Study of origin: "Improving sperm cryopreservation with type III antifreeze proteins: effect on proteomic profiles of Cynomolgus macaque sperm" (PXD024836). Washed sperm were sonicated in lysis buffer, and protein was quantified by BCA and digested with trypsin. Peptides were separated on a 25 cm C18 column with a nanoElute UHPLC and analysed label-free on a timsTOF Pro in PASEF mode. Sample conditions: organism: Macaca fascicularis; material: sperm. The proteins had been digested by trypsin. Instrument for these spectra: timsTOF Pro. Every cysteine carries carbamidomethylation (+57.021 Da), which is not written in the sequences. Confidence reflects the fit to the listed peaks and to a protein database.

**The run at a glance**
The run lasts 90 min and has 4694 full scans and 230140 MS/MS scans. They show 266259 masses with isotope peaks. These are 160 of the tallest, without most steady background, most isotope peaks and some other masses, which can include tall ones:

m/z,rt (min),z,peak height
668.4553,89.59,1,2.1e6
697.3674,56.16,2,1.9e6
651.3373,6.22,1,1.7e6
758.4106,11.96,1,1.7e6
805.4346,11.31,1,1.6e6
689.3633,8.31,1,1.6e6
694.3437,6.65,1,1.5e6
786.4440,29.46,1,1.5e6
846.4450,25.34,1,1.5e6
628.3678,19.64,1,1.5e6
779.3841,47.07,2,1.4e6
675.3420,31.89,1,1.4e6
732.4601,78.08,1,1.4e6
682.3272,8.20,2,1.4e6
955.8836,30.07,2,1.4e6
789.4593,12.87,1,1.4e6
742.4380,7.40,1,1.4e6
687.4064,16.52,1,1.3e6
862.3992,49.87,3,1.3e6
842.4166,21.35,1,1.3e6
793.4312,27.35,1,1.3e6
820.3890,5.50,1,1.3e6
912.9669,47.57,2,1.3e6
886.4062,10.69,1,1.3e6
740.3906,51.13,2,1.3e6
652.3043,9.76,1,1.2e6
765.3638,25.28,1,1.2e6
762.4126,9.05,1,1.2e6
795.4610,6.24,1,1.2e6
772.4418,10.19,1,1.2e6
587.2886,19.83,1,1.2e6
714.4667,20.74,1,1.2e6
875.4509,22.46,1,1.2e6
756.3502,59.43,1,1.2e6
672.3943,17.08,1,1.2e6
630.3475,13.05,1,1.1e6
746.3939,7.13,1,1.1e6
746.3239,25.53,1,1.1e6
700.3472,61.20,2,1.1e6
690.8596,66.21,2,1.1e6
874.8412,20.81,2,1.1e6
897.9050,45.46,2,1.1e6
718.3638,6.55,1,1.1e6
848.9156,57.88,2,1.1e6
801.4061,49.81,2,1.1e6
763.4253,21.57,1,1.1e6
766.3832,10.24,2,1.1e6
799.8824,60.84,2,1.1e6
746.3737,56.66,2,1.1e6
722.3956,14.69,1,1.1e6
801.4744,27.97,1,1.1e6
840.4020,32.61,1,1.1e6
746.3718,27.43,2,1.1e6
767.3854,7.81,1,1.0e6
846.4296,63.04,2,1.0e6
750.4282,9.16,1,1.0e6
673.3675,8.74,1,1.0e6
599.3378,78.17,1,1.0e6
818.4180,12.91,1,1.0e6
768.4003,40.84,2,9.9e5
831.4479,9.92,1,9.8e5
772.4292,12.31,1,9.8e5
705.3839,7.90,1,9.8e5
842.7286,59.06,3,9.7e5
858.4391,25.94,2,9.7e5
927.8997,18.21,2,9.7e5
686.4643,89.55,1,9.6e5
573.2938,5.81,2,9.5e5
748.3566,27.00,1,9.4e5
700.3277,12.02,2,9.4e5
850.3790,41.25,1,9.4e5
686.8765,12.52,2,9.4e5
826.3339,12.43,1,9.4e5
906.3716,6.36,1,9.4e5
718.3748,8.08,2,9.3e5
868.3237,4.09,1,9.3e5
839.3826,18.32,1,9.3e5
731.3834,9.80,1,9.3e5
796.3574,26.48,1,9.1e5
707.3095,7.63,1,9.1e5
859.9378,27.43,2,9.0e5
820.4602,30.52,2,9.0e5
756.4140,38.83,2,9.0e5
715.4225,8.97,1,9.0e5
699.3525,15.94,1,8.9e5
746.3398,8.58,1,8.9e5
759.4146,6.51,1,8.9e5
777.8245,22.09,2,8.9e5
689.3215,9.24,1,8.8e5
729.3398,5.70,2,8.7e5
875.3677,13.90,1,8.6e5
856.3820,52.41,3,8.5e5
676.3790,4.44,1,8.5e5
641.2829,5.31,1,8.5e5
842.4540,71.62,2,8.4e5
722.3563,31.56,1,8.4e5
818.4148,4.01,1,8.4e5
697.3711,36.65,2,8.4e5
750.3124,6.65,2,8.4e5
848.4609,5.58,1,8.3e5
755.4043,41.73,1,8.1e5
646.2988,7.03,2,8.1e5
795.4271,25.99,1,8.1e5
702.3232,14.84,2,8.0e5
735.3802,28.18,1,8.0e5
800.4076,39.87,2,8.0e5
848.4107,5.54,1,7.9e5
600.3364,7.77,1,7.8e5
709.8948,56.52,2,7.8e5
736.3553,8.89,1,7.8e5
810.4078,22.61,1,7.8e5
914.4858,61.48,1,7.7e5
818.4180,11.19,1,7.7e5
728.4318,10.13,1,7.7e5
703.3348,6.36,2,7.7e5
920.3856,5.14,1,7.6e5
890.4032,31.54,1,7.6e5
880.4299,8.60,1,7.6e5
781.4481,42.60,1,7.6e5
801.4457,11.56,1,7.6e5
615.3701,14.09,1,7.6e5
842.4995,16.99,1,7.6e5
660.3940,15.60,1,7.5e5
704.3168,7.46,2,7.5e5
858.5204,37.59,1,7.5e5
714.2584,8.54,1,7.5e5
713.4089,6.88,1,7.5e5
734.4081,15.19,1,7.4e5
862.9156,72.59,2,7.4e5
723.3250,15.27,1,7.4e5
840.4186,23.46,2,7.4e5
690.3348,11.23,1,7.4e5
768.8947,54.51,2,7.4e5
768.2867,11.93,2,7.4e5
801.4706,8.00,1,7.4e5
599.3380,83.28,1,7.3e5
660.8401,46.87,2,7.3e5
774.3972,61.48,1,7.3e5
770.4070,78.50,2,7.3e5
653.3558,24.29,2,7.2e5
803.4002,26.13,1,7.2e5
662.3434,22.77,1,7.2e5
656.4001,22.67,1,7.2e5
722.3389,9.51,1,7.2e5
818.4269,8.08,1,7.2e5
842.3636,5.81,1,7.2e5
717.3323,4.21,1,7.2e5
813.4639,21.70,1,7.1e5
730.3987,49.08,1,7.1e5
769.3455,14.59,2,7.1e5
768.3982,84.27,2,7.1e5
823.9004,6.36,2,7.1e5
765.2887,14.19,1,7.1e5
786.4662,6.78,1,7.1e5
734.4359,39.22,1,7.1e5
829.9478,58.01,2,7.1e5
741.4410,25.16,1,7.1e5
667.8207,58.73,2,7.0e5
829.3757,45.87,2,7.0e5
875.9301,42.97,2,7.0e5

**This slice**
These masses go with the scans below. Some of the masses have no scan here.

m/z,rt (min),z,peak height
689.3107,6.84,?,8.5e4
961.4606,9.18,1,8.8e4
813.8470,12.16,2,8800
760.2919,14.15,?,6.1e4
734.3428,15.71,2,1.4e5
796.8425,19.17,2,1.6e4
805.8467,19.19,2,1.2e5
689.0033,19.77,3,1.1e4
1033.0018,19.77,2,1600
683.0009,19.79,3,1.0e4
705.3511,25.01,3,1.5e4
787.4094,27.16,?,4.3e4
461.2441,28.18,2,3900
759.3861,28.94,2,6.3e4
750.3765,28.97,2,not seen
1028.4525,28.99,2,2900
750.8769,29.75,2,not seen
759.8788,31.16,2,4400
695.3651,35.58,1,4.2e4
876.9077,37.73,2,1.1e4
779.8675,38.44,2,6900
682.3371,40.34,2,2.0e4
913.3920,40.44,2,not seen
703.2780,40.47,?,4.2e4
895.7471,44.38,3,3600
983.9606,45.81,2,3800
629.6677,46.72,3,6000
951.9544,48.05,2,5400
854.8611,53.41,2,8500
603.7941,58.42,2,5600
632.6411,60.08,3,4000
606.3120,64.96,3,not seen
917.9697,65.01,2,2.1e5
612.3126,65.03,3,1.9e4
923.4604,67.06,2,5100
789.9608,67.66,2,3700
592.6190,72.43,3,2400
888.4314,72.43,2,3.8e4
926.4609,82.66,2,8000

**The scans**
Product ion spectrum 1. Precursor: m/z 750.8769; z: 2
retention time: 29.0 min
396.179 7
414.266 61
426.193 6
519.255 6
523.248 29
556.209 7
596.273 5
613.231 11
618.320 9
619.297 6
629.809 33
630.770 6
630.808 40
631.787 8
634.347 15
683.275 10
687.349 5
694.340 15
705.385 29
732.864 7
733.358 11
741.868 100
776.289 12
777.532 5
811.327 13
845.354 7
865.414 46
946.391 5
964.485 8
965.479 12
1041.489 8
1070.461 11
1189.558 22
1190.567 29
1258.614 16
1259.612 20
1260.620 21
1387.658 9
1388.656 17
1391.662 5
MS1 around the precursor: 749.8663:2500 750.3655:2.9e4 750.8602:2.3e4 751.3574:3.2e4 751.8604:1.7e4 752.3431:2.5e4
Assignment: IQPTN[-17.0265]VCAGYPLGK (40%); IQ[-17.0265]PTNVCAGYPLGK (35%)
The peaks do not settle the modification site.
Interpreted peaks for the leading candidate:
414.266: y4
634.347: y6
705.385: y7
865.414: y8
964.485: y9
1259.612: y12
1387.658: y13
694.340: y13^2
519.255: b5-H2O
618.320: b6-H2O
619.297: b6-NH3
1070.461: b10-NH3
741.868: prec-H2O^2
1260.620: y12 M+1

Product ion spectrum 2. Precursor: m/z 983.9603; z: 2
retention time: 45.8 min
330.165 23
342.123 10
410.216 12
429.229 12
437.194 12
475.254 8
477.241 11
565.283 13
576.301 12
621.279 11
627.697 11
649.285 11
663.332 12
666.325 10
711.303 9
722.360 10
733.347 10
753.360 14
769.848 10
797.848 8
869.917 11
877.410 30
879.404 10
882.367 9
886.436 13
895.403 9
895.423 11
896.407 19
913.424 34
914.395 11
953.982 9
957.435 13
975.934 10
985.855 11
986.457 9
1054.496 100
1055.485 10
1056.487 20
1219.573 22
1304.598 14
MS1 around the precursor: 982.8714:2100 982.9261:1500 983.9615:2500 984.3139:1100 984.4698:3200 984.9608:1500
Assignment: TEVVFSSYPGFSTSETTK (99%)
Interpreted peaks:
565.283: y5
666.325: y6
753.360: y7
957.435: y9
1054.496: y10
1304.598: y12
769.848: y14^2
330.165: b3
429.229: b4
576.301: b5
663.332: b6
913.424: b8
895.423: b8-H2O
475.254: internal EVVF

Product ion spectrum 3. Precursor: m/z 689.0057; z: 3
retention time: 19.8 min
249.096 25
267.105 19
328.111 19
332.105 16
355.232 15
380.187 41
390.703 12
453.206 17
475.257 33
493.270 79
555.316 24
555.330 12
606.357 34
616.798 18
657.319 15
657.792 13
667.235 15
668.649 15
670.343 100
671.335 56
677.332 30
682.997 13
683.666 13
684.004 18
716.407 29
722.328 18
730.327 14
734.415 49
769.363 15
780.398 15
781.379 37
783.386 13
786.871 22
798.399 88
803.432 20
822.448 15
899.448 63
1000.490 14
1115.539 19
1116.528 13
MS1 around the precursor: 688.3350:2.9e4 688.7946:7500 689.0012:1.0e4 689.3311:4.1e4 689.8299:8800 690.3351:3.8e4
Assignment: EHLLLQSEDTTQDSLHAK (99%)
Interpreted peaks:
555.316: y5
670.343: y6
798.399: y7
899.448: y8
1000.490: y9
730.327: y13^2
786.871: y14^2
267.105: b2
380.187: b3
493.270: b4
606.357: b5
734.415: b6
780.398: y7-H2O
781.379: y7-NH3
390.703: y7-H2O^2
657.792: y12-NH3^2
249.096: b2-H2O
475.257: b4-H2O
716.407: b6-H2O
803.432: b7-H2O
682.997: prec-H2O^3
332.105: internal SED
355.232: internal LLQ
453.206: internal DSLH

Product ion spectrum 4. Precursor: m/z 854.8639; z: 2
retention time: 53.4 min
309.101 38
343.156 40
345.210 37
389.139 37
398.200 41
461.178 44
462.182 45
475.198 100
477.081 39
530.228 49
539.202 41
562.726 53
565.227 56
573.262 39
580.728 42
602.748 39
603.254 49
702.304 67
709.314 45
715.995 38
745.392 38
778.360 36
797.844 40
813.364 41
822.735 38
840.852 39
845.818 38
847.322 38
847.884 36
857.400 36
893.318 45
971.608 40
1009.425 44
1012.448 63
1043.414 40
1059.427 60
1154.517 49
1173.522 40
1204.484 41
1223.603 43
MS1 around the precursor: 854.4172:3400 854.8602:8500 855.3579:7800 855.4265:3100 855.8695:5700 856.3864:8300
Assignment: NVEMVEGDQGLMCIN (30%)
Interpreted peaks:
343.156: b3
573.262: b5
702.304: b6
1059.427: b10
1154.517: b11-H2O

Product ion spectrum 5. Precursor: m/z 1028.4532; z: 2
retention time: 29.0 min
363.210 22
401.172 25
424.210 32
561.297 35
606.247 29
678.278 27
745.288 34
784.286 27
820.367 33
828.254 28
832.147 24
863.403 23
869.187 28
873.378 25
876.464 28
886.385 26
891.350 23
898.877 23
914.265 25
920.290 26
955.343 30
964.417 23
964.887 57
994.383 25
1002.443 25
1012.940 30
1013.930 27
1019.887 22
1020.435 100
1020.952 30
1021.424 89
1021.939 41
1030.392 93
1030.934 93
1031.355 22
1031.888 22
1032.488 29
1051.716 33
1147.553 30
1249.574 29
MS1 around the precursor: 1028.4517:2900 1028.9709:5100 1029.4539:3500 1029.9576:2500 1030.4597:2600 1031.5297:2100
Assignment: VWDYNEGEVTHVGVGHSGN (50%)
Interpreted peaks:
863.403: y9
1249.574: y13
678.278: b5

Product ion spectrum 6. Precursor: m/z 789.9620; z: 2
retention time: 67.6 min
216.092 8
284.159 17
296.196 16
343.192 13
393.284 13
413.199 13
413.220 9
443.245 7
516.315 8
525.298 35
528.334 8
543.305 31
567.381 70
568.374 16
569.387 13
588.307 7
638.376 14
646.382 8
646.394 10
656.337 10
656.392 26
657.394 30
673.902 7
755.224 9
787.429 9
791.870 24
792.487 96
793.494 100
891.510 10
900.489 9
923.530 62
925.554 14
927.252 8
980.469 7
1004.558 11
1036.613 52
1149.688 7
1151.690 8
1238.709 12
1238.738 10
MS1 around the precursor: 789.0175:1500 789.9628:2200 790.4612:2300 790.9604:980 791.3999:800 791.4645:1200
Assignment: TLQSLLMPQPPLLK (90%)
Interpreted peaks:
567.381: y5
792.487: y7
923.530: y8
1036.613: y9
1149.688: y10
343.192: b3
543.305: b5
656.392: b6
787.429: b7
413.199: b4-NH3
525.298: b5-H2O
638.376: b6-H2O
646.382: internal PQPPLL

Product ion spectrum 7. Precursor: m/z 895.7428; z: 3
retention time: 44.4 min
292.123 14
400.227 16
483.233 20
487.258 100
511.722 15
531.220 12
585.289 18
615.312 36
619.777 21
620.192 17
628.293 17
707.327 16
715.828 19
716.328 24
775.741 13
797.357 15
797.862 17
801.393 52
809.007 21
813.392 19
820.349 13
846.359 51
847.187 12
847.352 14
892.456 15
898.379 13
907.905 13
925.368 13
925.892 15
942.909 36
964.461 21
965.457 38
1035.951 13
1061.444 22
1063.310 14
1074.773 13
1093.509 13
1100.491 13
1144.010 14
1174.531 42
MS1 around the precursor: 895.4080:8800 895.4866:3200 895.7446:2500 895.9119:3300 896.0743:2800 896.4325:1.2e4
Assignment: LLCQDSESQIQQYQYWQSPQR (90%)
Interpreted peaks:
400.227: y3
487.258: y4
615.312: y5
801.393: y6
964.461: y7
628.293: y9^2
820.349: y19^3
846.359: b7
1061.444: b9
1174.531: b10
619.777: y9-NH3^2

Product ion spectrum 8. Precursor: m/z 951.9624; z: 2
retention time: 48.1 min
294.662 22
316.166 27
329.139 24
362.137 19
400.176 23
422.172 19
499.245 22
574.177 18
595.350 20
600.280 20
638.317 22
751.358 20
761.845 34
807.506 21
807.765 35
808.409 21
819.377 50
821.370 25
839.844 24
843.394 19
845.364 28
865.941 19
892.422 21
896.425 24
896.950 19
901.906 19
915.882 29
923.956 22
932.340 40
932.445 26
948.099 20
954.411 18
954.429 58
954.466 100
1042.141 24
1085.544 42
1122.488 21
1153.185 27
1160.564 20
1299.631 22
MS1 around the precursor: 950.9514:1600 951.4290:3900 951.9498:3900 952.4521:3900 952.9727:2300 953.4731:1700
Assignment: AQEATQLTQLPHFQYQ (30%)
Interpreted peaks:
819.377: y6
932.445: y7
329.139: b3
400.176: b4
954.466: b9-NH3

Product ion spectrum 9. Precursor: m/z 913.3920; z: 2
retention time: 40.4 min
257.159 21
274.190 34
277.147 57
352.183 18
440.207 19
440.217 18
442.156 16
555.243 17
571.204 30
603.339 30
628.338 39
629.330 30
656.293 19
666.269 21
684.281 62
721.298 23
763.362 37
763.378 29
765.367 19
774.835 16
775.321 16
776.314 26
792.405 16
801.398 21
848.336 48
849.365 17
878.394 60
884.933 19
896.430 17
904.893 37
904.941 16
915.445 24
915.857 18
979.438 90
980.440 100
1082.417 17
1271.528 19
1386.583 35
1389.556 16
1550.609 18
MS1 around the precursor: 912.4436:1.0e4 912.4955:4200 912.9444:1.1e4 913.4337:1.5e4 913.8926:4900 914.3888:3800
Assignment: IYYDEYTDCSLEVR (99%)
Interpreted peaks:
274.190: y2
603.339: y5
763.378: y6
878.394: y7
979.438: y8
1271.528: y10
1386.583: y11
775.321: y12^2
440.217: b3
555.243: b4
684.281: b5
257.159: y2-NH3
848.336: y13-NH3^2
666.269: b5-H2O
656.293: a5
904.893: prec-NH3^2
442.156: internal YYD
571.204: internal YYDE
980.440: y8 M+1

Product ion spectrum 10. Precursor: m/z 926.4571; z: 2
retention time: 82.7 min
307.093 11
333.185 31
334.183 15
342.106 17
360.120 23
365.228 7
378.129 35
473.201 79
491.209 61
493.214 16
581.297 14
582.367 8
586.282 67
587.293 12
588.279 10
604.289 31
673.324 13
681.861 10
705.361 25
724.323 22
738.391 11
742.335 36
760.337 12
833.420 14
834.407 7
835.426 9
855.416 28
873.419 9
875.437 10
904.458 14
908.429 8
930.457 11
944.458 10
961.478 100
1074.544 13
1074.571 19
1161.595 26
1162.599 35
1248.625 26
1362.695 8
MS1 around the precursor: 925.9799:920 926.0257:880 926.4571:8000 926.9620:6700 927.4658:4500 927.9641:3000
Assignment: not identified

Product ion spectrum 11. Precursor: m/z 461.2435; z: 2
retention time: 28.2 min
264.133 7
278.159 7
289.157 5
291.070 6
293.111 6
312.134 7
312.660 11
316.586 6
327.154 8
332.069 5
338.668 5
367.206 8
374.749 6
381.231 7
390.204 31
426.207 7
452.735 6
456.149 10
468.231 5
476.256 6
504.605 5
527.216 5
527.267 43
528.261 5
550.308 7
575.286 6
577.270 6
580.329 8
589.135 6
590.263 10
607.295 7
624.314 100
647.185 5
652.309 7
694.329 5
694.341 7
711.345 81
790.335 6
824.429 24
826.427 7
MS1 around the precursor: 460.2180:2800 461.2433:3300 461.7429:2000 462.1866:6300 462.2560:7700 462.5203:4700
Assignment: PLSPHTNR (80%); PISPHTNR (15%)
The sequence fits with Ile and with Leu.
Interpreted peaks for the leading candidate:
289.157: y2
390.204: y3
527.267: y4
264.133: y4^2
624.314: y5
312.660: y5^2
711.345: y6
824.429: y7
607.295: y5-NH3
452.735: prec-NH3^2

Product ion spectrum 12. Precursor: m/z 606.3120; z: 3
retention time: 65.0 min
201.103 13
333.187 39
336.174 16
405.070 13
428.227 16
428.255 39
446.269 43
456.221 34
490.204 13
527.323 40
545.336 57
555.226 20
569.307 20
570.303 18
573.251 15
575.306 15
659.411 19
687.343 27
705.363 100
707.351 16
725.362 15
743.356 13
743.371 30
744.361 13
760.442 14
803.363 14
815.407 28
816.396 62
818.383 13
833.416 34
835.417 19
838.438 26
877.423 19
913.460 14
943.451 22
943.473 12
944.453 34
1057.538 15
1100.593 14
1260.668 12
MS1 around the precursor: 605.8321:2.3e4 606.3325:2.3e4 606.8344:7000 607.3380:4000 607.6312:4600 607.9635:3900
Assignment: GMT[-18.0106]ALLSSLGAQCVIASR (30%)
Interpreted peaks:
333.187: y3
446.269: y4
545.336: y5
705.363: y6
833.416: y7
456.221: b5
569.307: b6
743.371: b8
913.460: b10
428.255: y4-H2O
527.323: y5-H2O
687.343: y6-H2O
815.407: y7-H2O
816.396: y7-NH3
943.473: y9-H2O
944.453: y9-NH3
1057.538: y10-NH3
725.362: b8-H2O
838.438: b9-H2O
428.227: a5

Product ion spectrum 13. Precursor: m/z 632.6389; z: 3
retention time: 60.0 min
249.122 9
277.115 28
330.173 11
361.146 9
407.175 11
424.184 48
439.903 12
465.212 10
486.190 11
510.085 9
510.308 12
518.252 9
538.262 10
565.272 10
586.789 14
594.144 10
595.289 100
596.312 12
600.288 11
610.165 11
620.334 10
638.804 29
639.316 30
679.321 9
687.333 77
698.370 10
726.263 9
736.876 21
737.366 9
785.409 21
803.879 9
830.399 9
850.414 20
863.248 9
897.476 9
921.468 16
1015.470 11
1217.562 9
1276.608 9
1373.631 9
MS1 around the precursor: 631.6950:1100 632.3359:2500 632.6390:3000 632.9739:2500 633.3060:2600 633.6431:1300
Assignment: FEFVPSPGNHFIWYR (99%)
Interpreted peaks:
921.468: y6
518.252: y7^2
595.289: y9^2
1276.608: y10
638.804: y10^2
1373.631: y11
687.333: y11^2
736.876: y12^2
277.115: b2
424.184: b3
538.262: y8-NH3^2
586.789: y9-NH3^2
249.122: a2

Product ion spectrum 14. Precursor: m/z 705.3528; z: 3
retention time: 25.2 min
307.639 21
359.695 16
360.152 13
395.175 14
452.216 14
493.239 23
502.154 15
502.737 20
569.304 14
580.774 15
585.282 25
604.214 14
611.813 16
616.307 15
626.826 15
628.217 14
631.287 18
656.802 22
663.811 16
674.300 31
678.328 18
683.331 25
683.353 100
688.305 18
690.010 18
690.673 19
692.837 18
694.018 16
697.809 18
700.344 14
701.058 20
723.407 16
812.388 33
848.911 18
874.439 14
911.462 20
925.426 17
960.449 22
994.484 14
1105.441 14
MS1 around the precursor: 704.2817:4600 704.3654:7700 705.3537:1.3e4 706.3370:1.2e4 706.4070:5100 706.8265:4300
Assignment: MRPSTDTITVTVENSHGLR (90%)
Interpreted peaks:
569.304: y5
683.353: y6
812.388: y7
911.462: y8
688.305: b6
395.175: b7^2
994.484: y9-H2O
493.239: b9-H2O^2

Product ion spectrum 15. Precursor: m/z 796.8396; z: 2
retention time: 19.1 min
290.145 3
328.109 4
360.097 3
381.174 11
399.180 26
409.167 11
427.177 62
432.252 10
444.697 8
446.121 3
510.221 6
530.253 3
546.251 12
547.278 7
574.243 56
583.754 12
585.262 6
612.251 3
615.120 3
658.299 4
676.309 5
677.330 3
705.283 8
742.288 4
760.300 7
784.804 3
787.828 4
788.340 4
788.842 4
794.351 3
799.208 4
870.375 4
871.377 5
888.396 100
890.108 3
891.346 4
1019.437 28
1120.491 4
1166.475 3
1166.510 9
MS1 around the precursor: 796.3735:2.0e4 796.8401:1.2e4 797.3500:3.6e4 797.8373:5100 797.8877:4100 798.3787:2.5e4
Assignment: [-18.0106]-EDTVFMPDEDERK (75%)
Interpreted peaks:
432.252: y3
547.278: y4
888.396: y7
444.697: y7^2
1019.437: y8
510.221: y8^2
1166.510: y9
583.754: y9^2
328.109: b3
427.177: b4
574.243: b5
705.283: b6
530.253: y4-NH3
871.377: y7-NH3
409.167: b4-H2O
399.180: a4
546.251: a5
787.828: prec-H2O^2
360.097: internal DED
742.288: internal PDEDER

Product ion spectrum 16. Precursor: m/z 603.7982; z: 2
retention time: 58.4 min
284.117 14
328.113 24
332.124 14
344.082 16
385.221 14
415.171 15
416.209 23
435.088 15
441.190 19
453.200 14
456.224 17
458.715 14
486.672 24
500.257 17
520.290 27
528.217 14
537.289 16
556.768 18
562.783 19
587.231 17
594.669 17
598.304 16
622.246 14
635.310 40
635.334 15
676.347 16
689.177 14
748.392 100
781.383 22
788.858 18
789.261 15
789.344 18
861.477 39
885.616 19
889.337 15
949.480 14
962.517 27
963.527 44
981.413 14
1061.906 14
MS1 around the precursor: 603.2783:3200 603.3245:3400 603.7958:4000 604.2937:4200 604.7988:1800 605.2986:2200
Assignment: DETLIDIMTR (99%)
Interpreted peaks:
520.290: y4
635.310: y5
748.392: y6
861.477: y7
962.517: y8
328.113: b3-H2O
441.190: b4-H2O

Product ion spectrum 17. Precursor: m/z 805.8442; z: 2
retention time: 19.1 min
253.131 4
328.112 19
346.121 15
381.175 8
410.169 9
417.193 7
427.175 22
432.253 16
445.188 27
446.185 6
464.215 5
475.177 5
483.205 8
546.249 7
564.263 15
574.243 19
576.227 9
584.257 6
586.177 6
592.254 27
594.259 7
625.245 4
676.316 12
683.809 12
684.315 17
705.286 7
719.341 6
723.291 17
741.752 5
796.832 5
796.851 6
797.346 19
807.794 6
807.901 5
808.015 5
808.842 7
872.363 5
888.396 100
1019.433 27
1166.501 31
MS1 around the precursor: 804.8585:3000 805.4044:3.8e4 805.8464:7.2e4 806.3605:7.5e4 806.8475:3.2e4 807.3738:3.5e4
Assignment: EDTVFMPDEDERK (99%)
Interpreted peaks:
432.253: y3
676.316: y5
888.396: y7
1019.433: y8
1166.501: y9
683.809: y11^2
346.121: b3
445.188: b4
592.254: b5
723.291: b6
328.112: b3-H2O
427.175: b4-H2O
574.243: b5-H2O
705.286: b6-H2O
417.193: a4
564.263: a5
796.832: prec-H2O^2
684.315: y11^2 M+1

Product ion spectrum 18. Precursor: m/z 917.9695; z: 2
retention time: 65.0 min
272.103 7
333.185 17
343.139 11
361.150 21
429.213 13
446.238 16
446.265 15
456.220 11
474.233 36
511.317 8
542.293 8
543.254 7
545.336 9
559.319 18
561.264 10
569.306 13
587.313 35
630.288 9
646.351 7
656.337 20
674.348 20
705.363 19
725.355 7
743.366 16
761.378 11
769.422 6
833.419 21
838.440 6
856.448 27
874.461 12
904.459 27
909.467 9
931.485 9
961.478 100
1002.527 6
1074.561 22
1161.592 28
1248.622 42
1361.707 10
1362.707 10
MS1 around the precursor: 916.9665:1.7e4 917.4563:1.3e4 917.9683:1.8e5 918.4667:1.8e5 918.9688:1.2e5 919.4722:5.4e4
Assignment: GMTALLSSLGAQCVIASR (99%)
Interpreted peaks:
333.185: y3
446.265: y4
545.336: y5
705.363: y6
833.419: y7
904.459: y8
961.478: y9
1074.561: y10
1161.592: y11
1248.622: y12
1361.707: y13
361.150: b4
474.233: b5
587.313: b6
674.348: b7
761.378: b8
874.461: b9
931.485: b10
1002.527: b11
272.103: b3-H2O
343.139: b4-H2O
456.220: b5-H2O
569.306: b6-H2O
656.337: b7-H2O
743.366: b8-H2O
856.448: b9-H2O
446.238: a5
559.319: a6
646.351: a7
1362.707: y13 M+1

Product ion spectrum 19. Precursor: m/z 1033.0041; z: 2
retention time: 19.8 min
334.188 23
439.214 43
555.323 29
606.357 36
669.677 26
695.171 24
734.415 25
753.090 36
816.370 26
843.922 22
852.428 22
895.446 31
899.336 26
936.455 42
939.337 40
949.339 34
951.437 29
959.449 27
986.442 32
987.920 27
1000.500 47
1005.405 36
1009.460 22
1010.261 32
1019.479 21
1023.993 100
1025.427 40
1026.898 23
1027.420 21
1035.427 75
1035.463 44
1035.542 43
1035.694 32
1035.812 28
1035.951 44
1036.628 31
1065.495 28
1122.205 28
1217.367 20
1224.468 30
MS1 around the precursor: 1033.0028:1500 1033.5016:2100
The same neutral mass as scan 3, at another charge and at about the same time. Shared peaks include that scan's b5, b6, y5 and y9.
Assignment: EHLLLQSEDTTQDSLHAK (55%)
Interpreted peaks:
555.323: y5
1000.500: y9
606.357: b5
734.415: b6
951.437: b17-NH3^2
1023.993: prec-H2O^2

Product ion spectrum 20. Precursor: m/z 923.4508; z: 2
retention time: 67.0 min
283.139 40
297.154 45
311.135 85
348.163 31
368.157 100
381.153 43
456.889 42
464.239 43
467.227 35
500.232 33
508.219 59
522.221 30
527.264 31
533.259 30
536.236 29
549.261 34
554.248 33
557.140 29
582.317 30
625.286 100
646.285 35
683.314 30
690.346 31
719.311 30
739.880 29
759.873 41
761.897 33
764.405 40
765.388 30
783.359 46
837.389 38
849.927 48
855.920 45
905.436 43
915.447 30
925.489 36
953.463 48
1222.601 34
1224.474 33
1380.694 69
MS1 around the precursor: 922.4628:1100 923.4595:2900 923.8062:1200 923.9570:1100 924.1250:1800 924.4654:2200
Assignment: FYGVSAGTAVENFGLWK (99%)
Interpreted peaks:
764.405: y6
690.346: y13^2
739.880: y14^2
849.927: y16^2
311.135: b2
368.157: b3
467.227: b4
554.248: b5
625.286: b6
783.359: b8
953.463: b10
759.873: y15-NH3^2
536.236: b5-H2O
283.139: a2

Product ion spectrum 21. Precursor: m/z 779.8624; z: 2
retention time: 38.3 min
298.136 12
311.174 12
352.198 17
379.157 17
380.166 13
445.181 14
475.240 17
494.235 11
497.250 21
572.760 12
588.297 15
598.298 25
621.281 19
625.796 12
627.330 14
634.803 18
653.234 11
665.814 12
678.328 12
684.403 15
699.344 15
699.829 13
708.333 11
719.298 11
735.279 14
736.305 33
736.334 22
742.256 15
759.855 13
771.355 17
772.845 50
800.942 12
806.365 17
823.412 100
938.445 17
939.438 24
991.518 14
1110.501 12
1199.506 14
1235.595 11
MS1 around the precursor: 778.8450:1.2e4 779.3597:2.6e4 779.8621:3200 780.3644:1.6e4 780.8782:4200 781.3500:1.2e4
Assignment: SGFSLEDPQTHANR (75%)
Interpreted peaks:
497.250: y4
598.298: y5
823.412: y7
938.445: y8
736.334: y13^2
379.157: b4
621.281: b6
736.305: b7
1199.506: b11

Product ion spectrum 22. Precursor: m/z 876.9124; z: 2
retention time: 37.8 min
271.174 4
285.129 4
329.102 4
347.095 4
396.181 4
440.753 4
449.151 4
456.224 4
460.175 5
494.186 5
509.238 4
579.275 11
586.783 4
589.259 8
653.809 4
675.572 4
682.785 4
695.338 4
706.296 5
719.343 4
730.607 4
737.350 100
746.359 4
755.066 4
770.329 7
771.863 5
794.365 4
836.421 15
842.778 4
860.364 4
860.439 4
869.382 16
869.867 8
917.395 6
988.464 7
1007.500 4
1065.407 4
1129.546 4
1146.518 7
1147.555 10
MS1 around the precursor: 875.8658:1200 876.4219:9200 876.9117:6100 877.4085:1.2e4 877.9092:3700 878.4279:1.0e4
Assignment: FDSSGIYFVPPSGDHK (80%)
Interpreted peaks:
456.224: y4
737.350: y7
836.421: y8
494.186: b5
770.329: b7
917.395: b8
719.343: y7-H2O
794.365: y15-H2O^2
589.259: b6-H2O

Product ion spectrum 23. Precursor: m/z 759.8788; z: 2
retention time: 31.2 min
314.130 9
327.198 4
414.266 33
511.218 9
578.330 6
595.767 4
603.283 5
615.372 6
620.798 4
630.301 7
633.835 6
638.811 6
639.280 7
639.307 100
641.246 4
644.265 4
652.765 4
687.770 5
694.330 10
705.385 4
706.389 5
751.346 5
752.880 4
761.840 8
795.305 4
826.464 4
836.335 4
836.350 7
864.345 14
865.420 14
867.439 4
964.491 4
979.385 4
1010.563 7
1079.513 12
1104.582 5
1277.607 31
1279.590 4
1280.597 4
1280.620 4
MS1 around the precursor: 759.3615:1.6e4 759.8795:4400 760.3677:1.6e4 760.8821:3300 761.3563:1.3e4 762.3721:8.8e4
Assignment: IQPTN[+0.9840]VCAGYPLGK (90%)
Interpreted peaks:
414.266: y4
705.385: y7
865.420: y8
964.491: y9
1079.513: y10
1277.607: y12
639.307: y12^2
630.301: y12-H2O^2
694.330: y13-H2O^2
314.130: internal PTN[+0.9840]
644.265: internal PTN[+0.9840]VCA

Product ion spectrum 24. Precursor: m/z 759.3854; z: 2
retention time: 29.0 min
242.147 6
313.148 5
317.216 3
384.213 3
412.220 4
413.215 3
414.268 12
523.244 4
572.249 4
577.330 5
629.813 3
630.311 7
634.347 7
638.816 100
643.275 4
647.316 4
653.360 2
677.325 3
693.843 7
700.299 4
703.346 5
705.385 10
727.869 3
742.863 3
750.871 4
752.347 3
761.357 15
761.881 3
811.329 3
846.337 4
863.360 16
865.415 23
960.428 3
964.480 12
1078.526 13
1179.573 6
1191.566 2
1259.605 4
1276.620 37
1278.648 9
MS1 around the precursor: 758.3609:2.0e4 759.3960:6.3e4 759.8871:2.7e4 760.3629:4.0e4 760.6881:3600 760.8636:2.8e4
Compared with scan 23, the neutral mass is about 0.99 Da lighter. Shared peaks include scan 23's y4, y7, y8 and y9. Moved by the same mass, divided by the ion's charge: that scan's y10 to 1078.526, y12 to 1276.620, y12^2 to 638.816.
Assignment: IQPTNVCAGYPLGK (99%)
Interpreted peaks:
317.216: y3
414.268: y4
577.330: y5
634.347: y6
705.385: y7
865.415: y8
964.480: y9
1078.526: y10
1179.573: y11
1276.620: y12
638.816: y12^2
242.147: b2
653.360: b6
1259.605: y12-NH3
629.813: y12-H2O^2
630.311: y12-NH3^2
693.843: y13-H2O^2
750.871: prec-NH3^2
313.148: internal PTN

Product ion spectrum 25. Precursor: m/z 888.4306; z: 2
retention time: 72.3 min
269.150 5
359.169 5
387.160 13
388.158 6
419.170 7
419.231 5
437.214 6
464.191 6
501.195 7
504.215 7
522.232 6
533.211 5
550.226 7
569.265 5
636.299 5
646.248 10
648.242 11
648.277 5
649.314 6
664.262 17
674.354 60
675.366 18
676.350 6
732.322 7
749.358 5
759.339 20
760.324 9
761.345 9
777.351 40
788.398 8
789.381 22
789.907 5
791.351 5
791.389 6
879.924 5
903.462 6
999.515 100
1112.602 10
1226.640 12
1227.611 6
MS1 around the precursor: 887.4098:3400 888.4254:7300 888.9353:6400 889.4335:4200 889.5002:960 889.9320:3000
Assignment: EAWYNLPLDPASPFR (99%)
Interpreted peaks:
419.231: y3
674.354: y6
789.381: y7
999.515: y9
1112.602: y10
1226.640: y11
788.398: y13^2
387.160: b3
550.226: b4
664.262: b5
777.351: b6
646.248: b5-H2O
759.339: b6-H2O
760.324: b6-NH3
359.169: a3
522.232: a4
749.358: a6
879.924: prec-NH3^2
464.191: internal WYN

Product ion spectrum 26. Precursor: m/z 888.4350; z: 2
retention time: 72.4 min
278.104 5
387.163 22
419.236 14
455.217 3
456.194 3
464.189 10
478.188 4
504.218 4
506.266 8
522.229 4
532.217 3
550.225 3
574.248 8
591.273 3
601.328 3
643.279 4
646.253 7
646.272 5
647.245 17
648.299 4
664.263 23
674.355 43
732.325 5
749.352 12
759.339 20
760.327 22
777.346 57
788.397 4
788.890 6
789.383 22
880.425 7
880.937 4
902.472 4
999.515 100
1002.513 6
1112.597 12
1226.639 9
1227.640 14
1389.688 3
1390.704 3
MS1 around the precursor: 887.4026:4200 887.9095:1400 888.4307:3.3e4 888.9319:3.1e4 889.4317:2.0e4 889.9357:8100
The same precursor as scan 25 and at about the same time. The peaks in common include that scan's b6, y3, y6, y7, y9, y10, y11 and y13^2.
Assignment: EAWYNLPLDPASPFR (99%)
Interpreted peaks:
419.236: y3
506.266: y4
674.355: y6
789.383: y7
902.472: y8
999.515: y9
1112.597: y10
1226.639: y11
1389.688: y12
788.397: y13^2
387.163: b3
550.225: b4
664.263: b5
777.346: b6
532.217: b4-H2O
646.253: b5-H2O
647.245: b5-NH3
759.339: b6-H2O
760.327: b6-NH3
522.229: a4
749.352: a6
464.189: internal WYN

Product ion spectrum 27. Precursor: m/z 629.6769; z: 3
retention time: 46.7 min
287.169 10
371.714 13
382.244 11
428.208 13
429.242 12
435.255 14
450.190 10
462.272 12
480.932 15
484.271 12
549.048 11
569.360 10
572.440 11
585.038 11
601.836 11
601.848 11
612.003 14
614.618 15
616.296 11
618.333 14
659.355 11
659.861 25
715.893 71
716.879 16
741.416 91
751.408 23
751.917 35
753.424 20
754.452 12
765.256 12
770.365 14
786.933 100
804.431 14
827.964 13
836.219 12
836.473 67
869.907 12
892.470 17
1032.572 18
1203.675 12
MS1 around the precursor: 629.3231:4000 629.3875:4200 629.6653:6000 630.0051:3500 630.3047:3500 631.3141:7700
Assignment: SQVAALDLGYKPGVEAIR (90%)
Interpreted peaks:
741.416: y7
435.255: y8^2
1032.572: y9
601.848: y11^2
659.355: y12^2
715.893: y13^2
751.408: y14^2
786.933: y15^2
836.473: y16^2
827.964: y16-NH3^2
287.169: a3
382.244: internal KPGV

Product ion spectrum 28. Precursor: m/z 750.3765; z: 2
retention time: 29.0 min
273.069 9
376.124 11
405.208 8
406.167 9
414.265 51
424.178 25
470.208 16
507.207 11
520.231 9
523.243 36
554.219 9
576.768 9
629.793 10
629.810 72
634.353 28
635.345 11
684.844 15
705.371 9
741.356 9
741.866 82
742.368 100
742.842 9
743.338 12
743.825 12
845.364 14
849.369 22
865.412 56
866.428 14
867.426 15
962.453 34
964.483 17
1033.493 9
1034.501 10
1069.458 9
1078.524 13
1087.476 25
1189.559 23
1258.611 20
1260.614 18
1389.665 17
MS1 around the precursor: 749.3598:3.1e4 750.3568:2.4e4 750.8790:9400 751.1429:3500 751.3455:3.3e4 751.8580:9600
Assignment: IQPT[-18.0106]NVCAGYPLGK (40%)
Interpreted peaks:
414.265: y4
634.353: y6
865.412: y8
964.483: y9
1078.524: y10
1258.611: y12
629.810: y12^2
635.345: b6
405.208: b4-NH3
1069.458: b10-NH3
741.866: prec-NH3^2
742.368: prec-NH3^2 M+1

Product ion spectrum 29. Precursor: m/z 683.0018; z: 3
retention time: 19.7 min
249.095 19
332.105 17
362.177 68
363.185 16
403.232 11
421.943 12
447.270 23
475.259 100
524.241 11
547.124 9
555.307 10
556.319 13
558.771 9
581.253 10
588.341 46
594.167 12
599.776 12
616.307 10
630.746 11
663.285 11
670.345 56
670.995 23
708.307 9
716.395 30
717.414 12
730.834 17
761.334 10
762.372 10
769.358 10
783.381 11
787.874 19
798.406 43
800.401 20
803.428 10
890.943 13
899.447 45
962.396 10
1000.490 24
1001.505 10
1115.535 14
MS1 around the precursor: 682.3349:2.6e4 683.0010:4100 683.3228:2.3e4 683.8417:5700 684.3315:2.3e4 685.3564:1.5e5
Against scan 3, this peptide measures about 18.01 Da lighter. The peaks in common include scan 3's y6, y7, y8 and y9. Shifted by that mass: that scan's b2 to 249.095, b3 to 362.177, b4 to 475.259, b5 to 588.341, b6 to 716.395.
Assignment: [-18.0106]-EHLLLQSEDTTQDSLHAK (55%)
Interpreted peaks:
670.345: y6
798.406: y7
899.447: y8
1000.490: y9
249.095: b2
362.177: b3
475.259: b4
588.341: b5
716.395: b6
803.428: b7
890.943: y16-H2O^2
332.105: internal SED

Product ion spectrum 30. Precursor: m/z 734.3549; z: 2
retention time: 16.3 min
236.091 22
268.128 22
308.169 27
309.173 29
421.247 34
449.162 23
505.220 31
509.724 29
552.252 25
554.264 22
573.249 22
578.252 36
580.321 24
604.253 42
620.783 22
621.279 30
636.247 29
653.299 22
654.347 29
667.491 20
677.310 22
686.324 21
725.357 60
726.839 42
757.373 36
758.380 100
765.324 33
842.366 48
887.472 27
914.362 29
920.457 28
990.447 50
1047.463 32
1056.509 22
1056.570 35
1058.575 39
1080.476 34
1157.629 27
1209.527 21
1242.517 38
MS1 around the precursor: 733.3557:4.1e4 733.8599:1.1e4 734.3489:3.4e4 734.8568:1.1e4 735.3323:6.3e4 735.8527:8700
Assignment: HGLLGPSEECQLK (90%)
Interpreted peaks:
677.310: y5
990.447: y8
1047.463: y9
308.169: b3
421.247: b4
920.457: b9
1080.476: b10
725.357: prec-H2O^2

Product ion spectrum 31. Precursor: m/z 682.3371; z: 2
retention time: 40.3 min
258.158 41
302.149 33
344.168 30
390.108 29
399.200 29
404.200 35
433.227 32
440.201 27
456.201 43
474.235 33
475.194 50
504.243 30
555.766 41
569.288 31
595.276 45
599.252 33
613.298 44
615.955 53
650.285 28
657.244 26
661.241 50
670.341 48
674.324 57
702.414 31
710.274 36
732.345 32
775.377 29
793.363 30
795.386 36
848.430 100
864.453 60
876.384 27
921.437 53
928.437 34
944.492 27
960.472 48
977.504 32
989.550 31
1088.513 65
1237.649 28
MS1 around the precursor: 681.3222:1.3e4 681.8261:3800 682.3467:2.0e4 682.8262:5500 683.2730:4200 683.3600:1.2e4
Assignment: KFENIYIGWGH (80%)
Interpreted peaks:
456.201: y4
569.288: y5
732.345: y6
1088.513: y9
258.158: b2-H2O

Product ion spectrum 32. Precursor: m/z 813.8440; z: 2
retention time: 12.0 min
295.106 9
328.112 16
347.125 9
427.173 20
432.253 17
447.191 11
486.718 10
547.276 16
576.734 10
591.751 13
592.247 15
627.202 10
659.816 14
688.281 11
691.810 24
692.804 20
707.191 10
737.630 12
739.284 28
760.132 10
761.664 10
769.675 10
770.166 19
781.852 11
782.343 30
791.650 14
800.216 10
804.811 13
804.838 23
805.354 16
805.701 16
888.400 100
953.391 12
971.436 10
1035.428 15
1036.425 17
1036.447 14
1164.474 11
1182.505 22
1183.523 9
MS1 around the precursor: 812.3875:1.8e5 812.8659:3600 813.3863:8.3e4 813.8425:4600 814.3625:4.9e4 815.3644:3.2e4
Compared with scan 17, the neutral mass is about 16.00 Da heavier. The peaks in common include scan 17's b5, y3 and y7. Shifted by that mass, divided by the ion's charge: that scan's b6 to 739.284, y8 to 1035.428, y9 to 1182.505, y11^2 to 691.810.
Assignment: EDTVFM[+15.9949]PDEDERK (99%)
Interpreted peaks:
432.253: y3
547.276: y4
888.400: y7
1035.428: y8
1182.505: y9
591.751: y9^2
691.810: y11^2
592.247: b5
739.284: b6
971.436: y8-CH4SO
1164.474: y9-H2O
328.112: b3-H2O
427.173: b4-H2O
804.838: prec-H2O^2
295.106: internal FM[+15.9949]
1036.425: y8 M+1

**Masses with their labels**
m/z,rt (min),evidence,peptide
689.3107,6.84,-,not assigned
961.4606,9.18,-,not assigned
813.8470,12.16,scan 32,EDTVFM[+15.9949]PDEDERK
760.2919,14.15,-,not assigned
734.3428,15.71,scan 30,HGLLGPSEECQLK
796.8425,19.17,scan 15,[-18.0106]-EDTVFMPDEDERK (uncertain)
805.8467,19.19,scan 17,EDTVFMPDEDERK
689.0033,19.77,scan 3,EHLLLQSEDTTQDSLHAK
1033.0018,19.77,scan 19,EHLLLQSEDTTQDSLHAK (uncertain)
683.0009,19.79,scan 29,[-18.0106]-EHLLLQSEDTTQDSLHAK (uncertain)
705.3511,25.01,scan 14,MRPSTDTITVTVENSHGLR
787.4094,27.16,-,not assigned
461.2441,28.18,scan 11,PLSPHTNR (I or L uncertain)
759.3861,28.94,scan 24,IQPTNVCAGYPLGK
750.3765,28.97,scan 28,IQPT[-18.0106]NVCAGYPLGK (only a guess)
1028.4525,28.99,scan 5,VWDYNEGEVTHVGVGHSGN (only a guess)
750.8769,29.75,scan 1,IQPTN[-17.0265]VCAGYPLGK (only a guess)
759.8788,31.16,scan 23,IQPTN[+0.9840]VCAGYPLGK
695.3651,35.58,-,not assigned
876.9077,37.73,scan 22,FDSSGIYFVPPSGDHK (uncertain)
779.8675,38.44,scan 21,SGFSLEDPQTHANR (uncertain)
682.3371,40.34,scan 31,KFENIYIGWGH (uncertain)
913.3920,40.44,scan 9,IYYDEYTDCSLEVR
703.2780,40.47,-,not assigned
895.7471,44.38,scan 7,LLCQDSESQIQQYQYWQSPQR
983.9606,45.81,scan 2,TEVVFSSYPGFSTSETTK
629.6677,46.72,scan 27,SQVAALDLGYKPGVEAIR
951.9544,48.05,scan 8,AQEATQLTQLPHFQYQ (only a guess)
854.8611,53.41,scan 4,NVEMVEGDQGLMCIN (only a guess)
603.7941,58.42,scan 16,DETLIDIMTR
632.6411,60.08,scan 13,FEFVPSPGNHFIWYR
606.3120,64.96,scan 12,GMT[-18.0106]ALLSSLGAQCVIASR (only a guess)
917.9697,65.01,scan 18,GMTALLSSLGAQCVIASR
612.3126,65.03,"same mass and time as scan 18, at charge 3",GMTALLSSLGAQCVIASR
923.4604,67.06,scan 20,FYGVSAGTAVENFGLWK
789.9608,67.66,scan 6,TLQSLLMPQPPLLK
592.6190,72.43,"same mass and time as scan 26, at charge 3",EAWYNLPLDPASPFR
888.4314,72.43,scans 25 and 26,EAWYNLPLDPASPFR
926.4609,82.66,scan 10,not assigned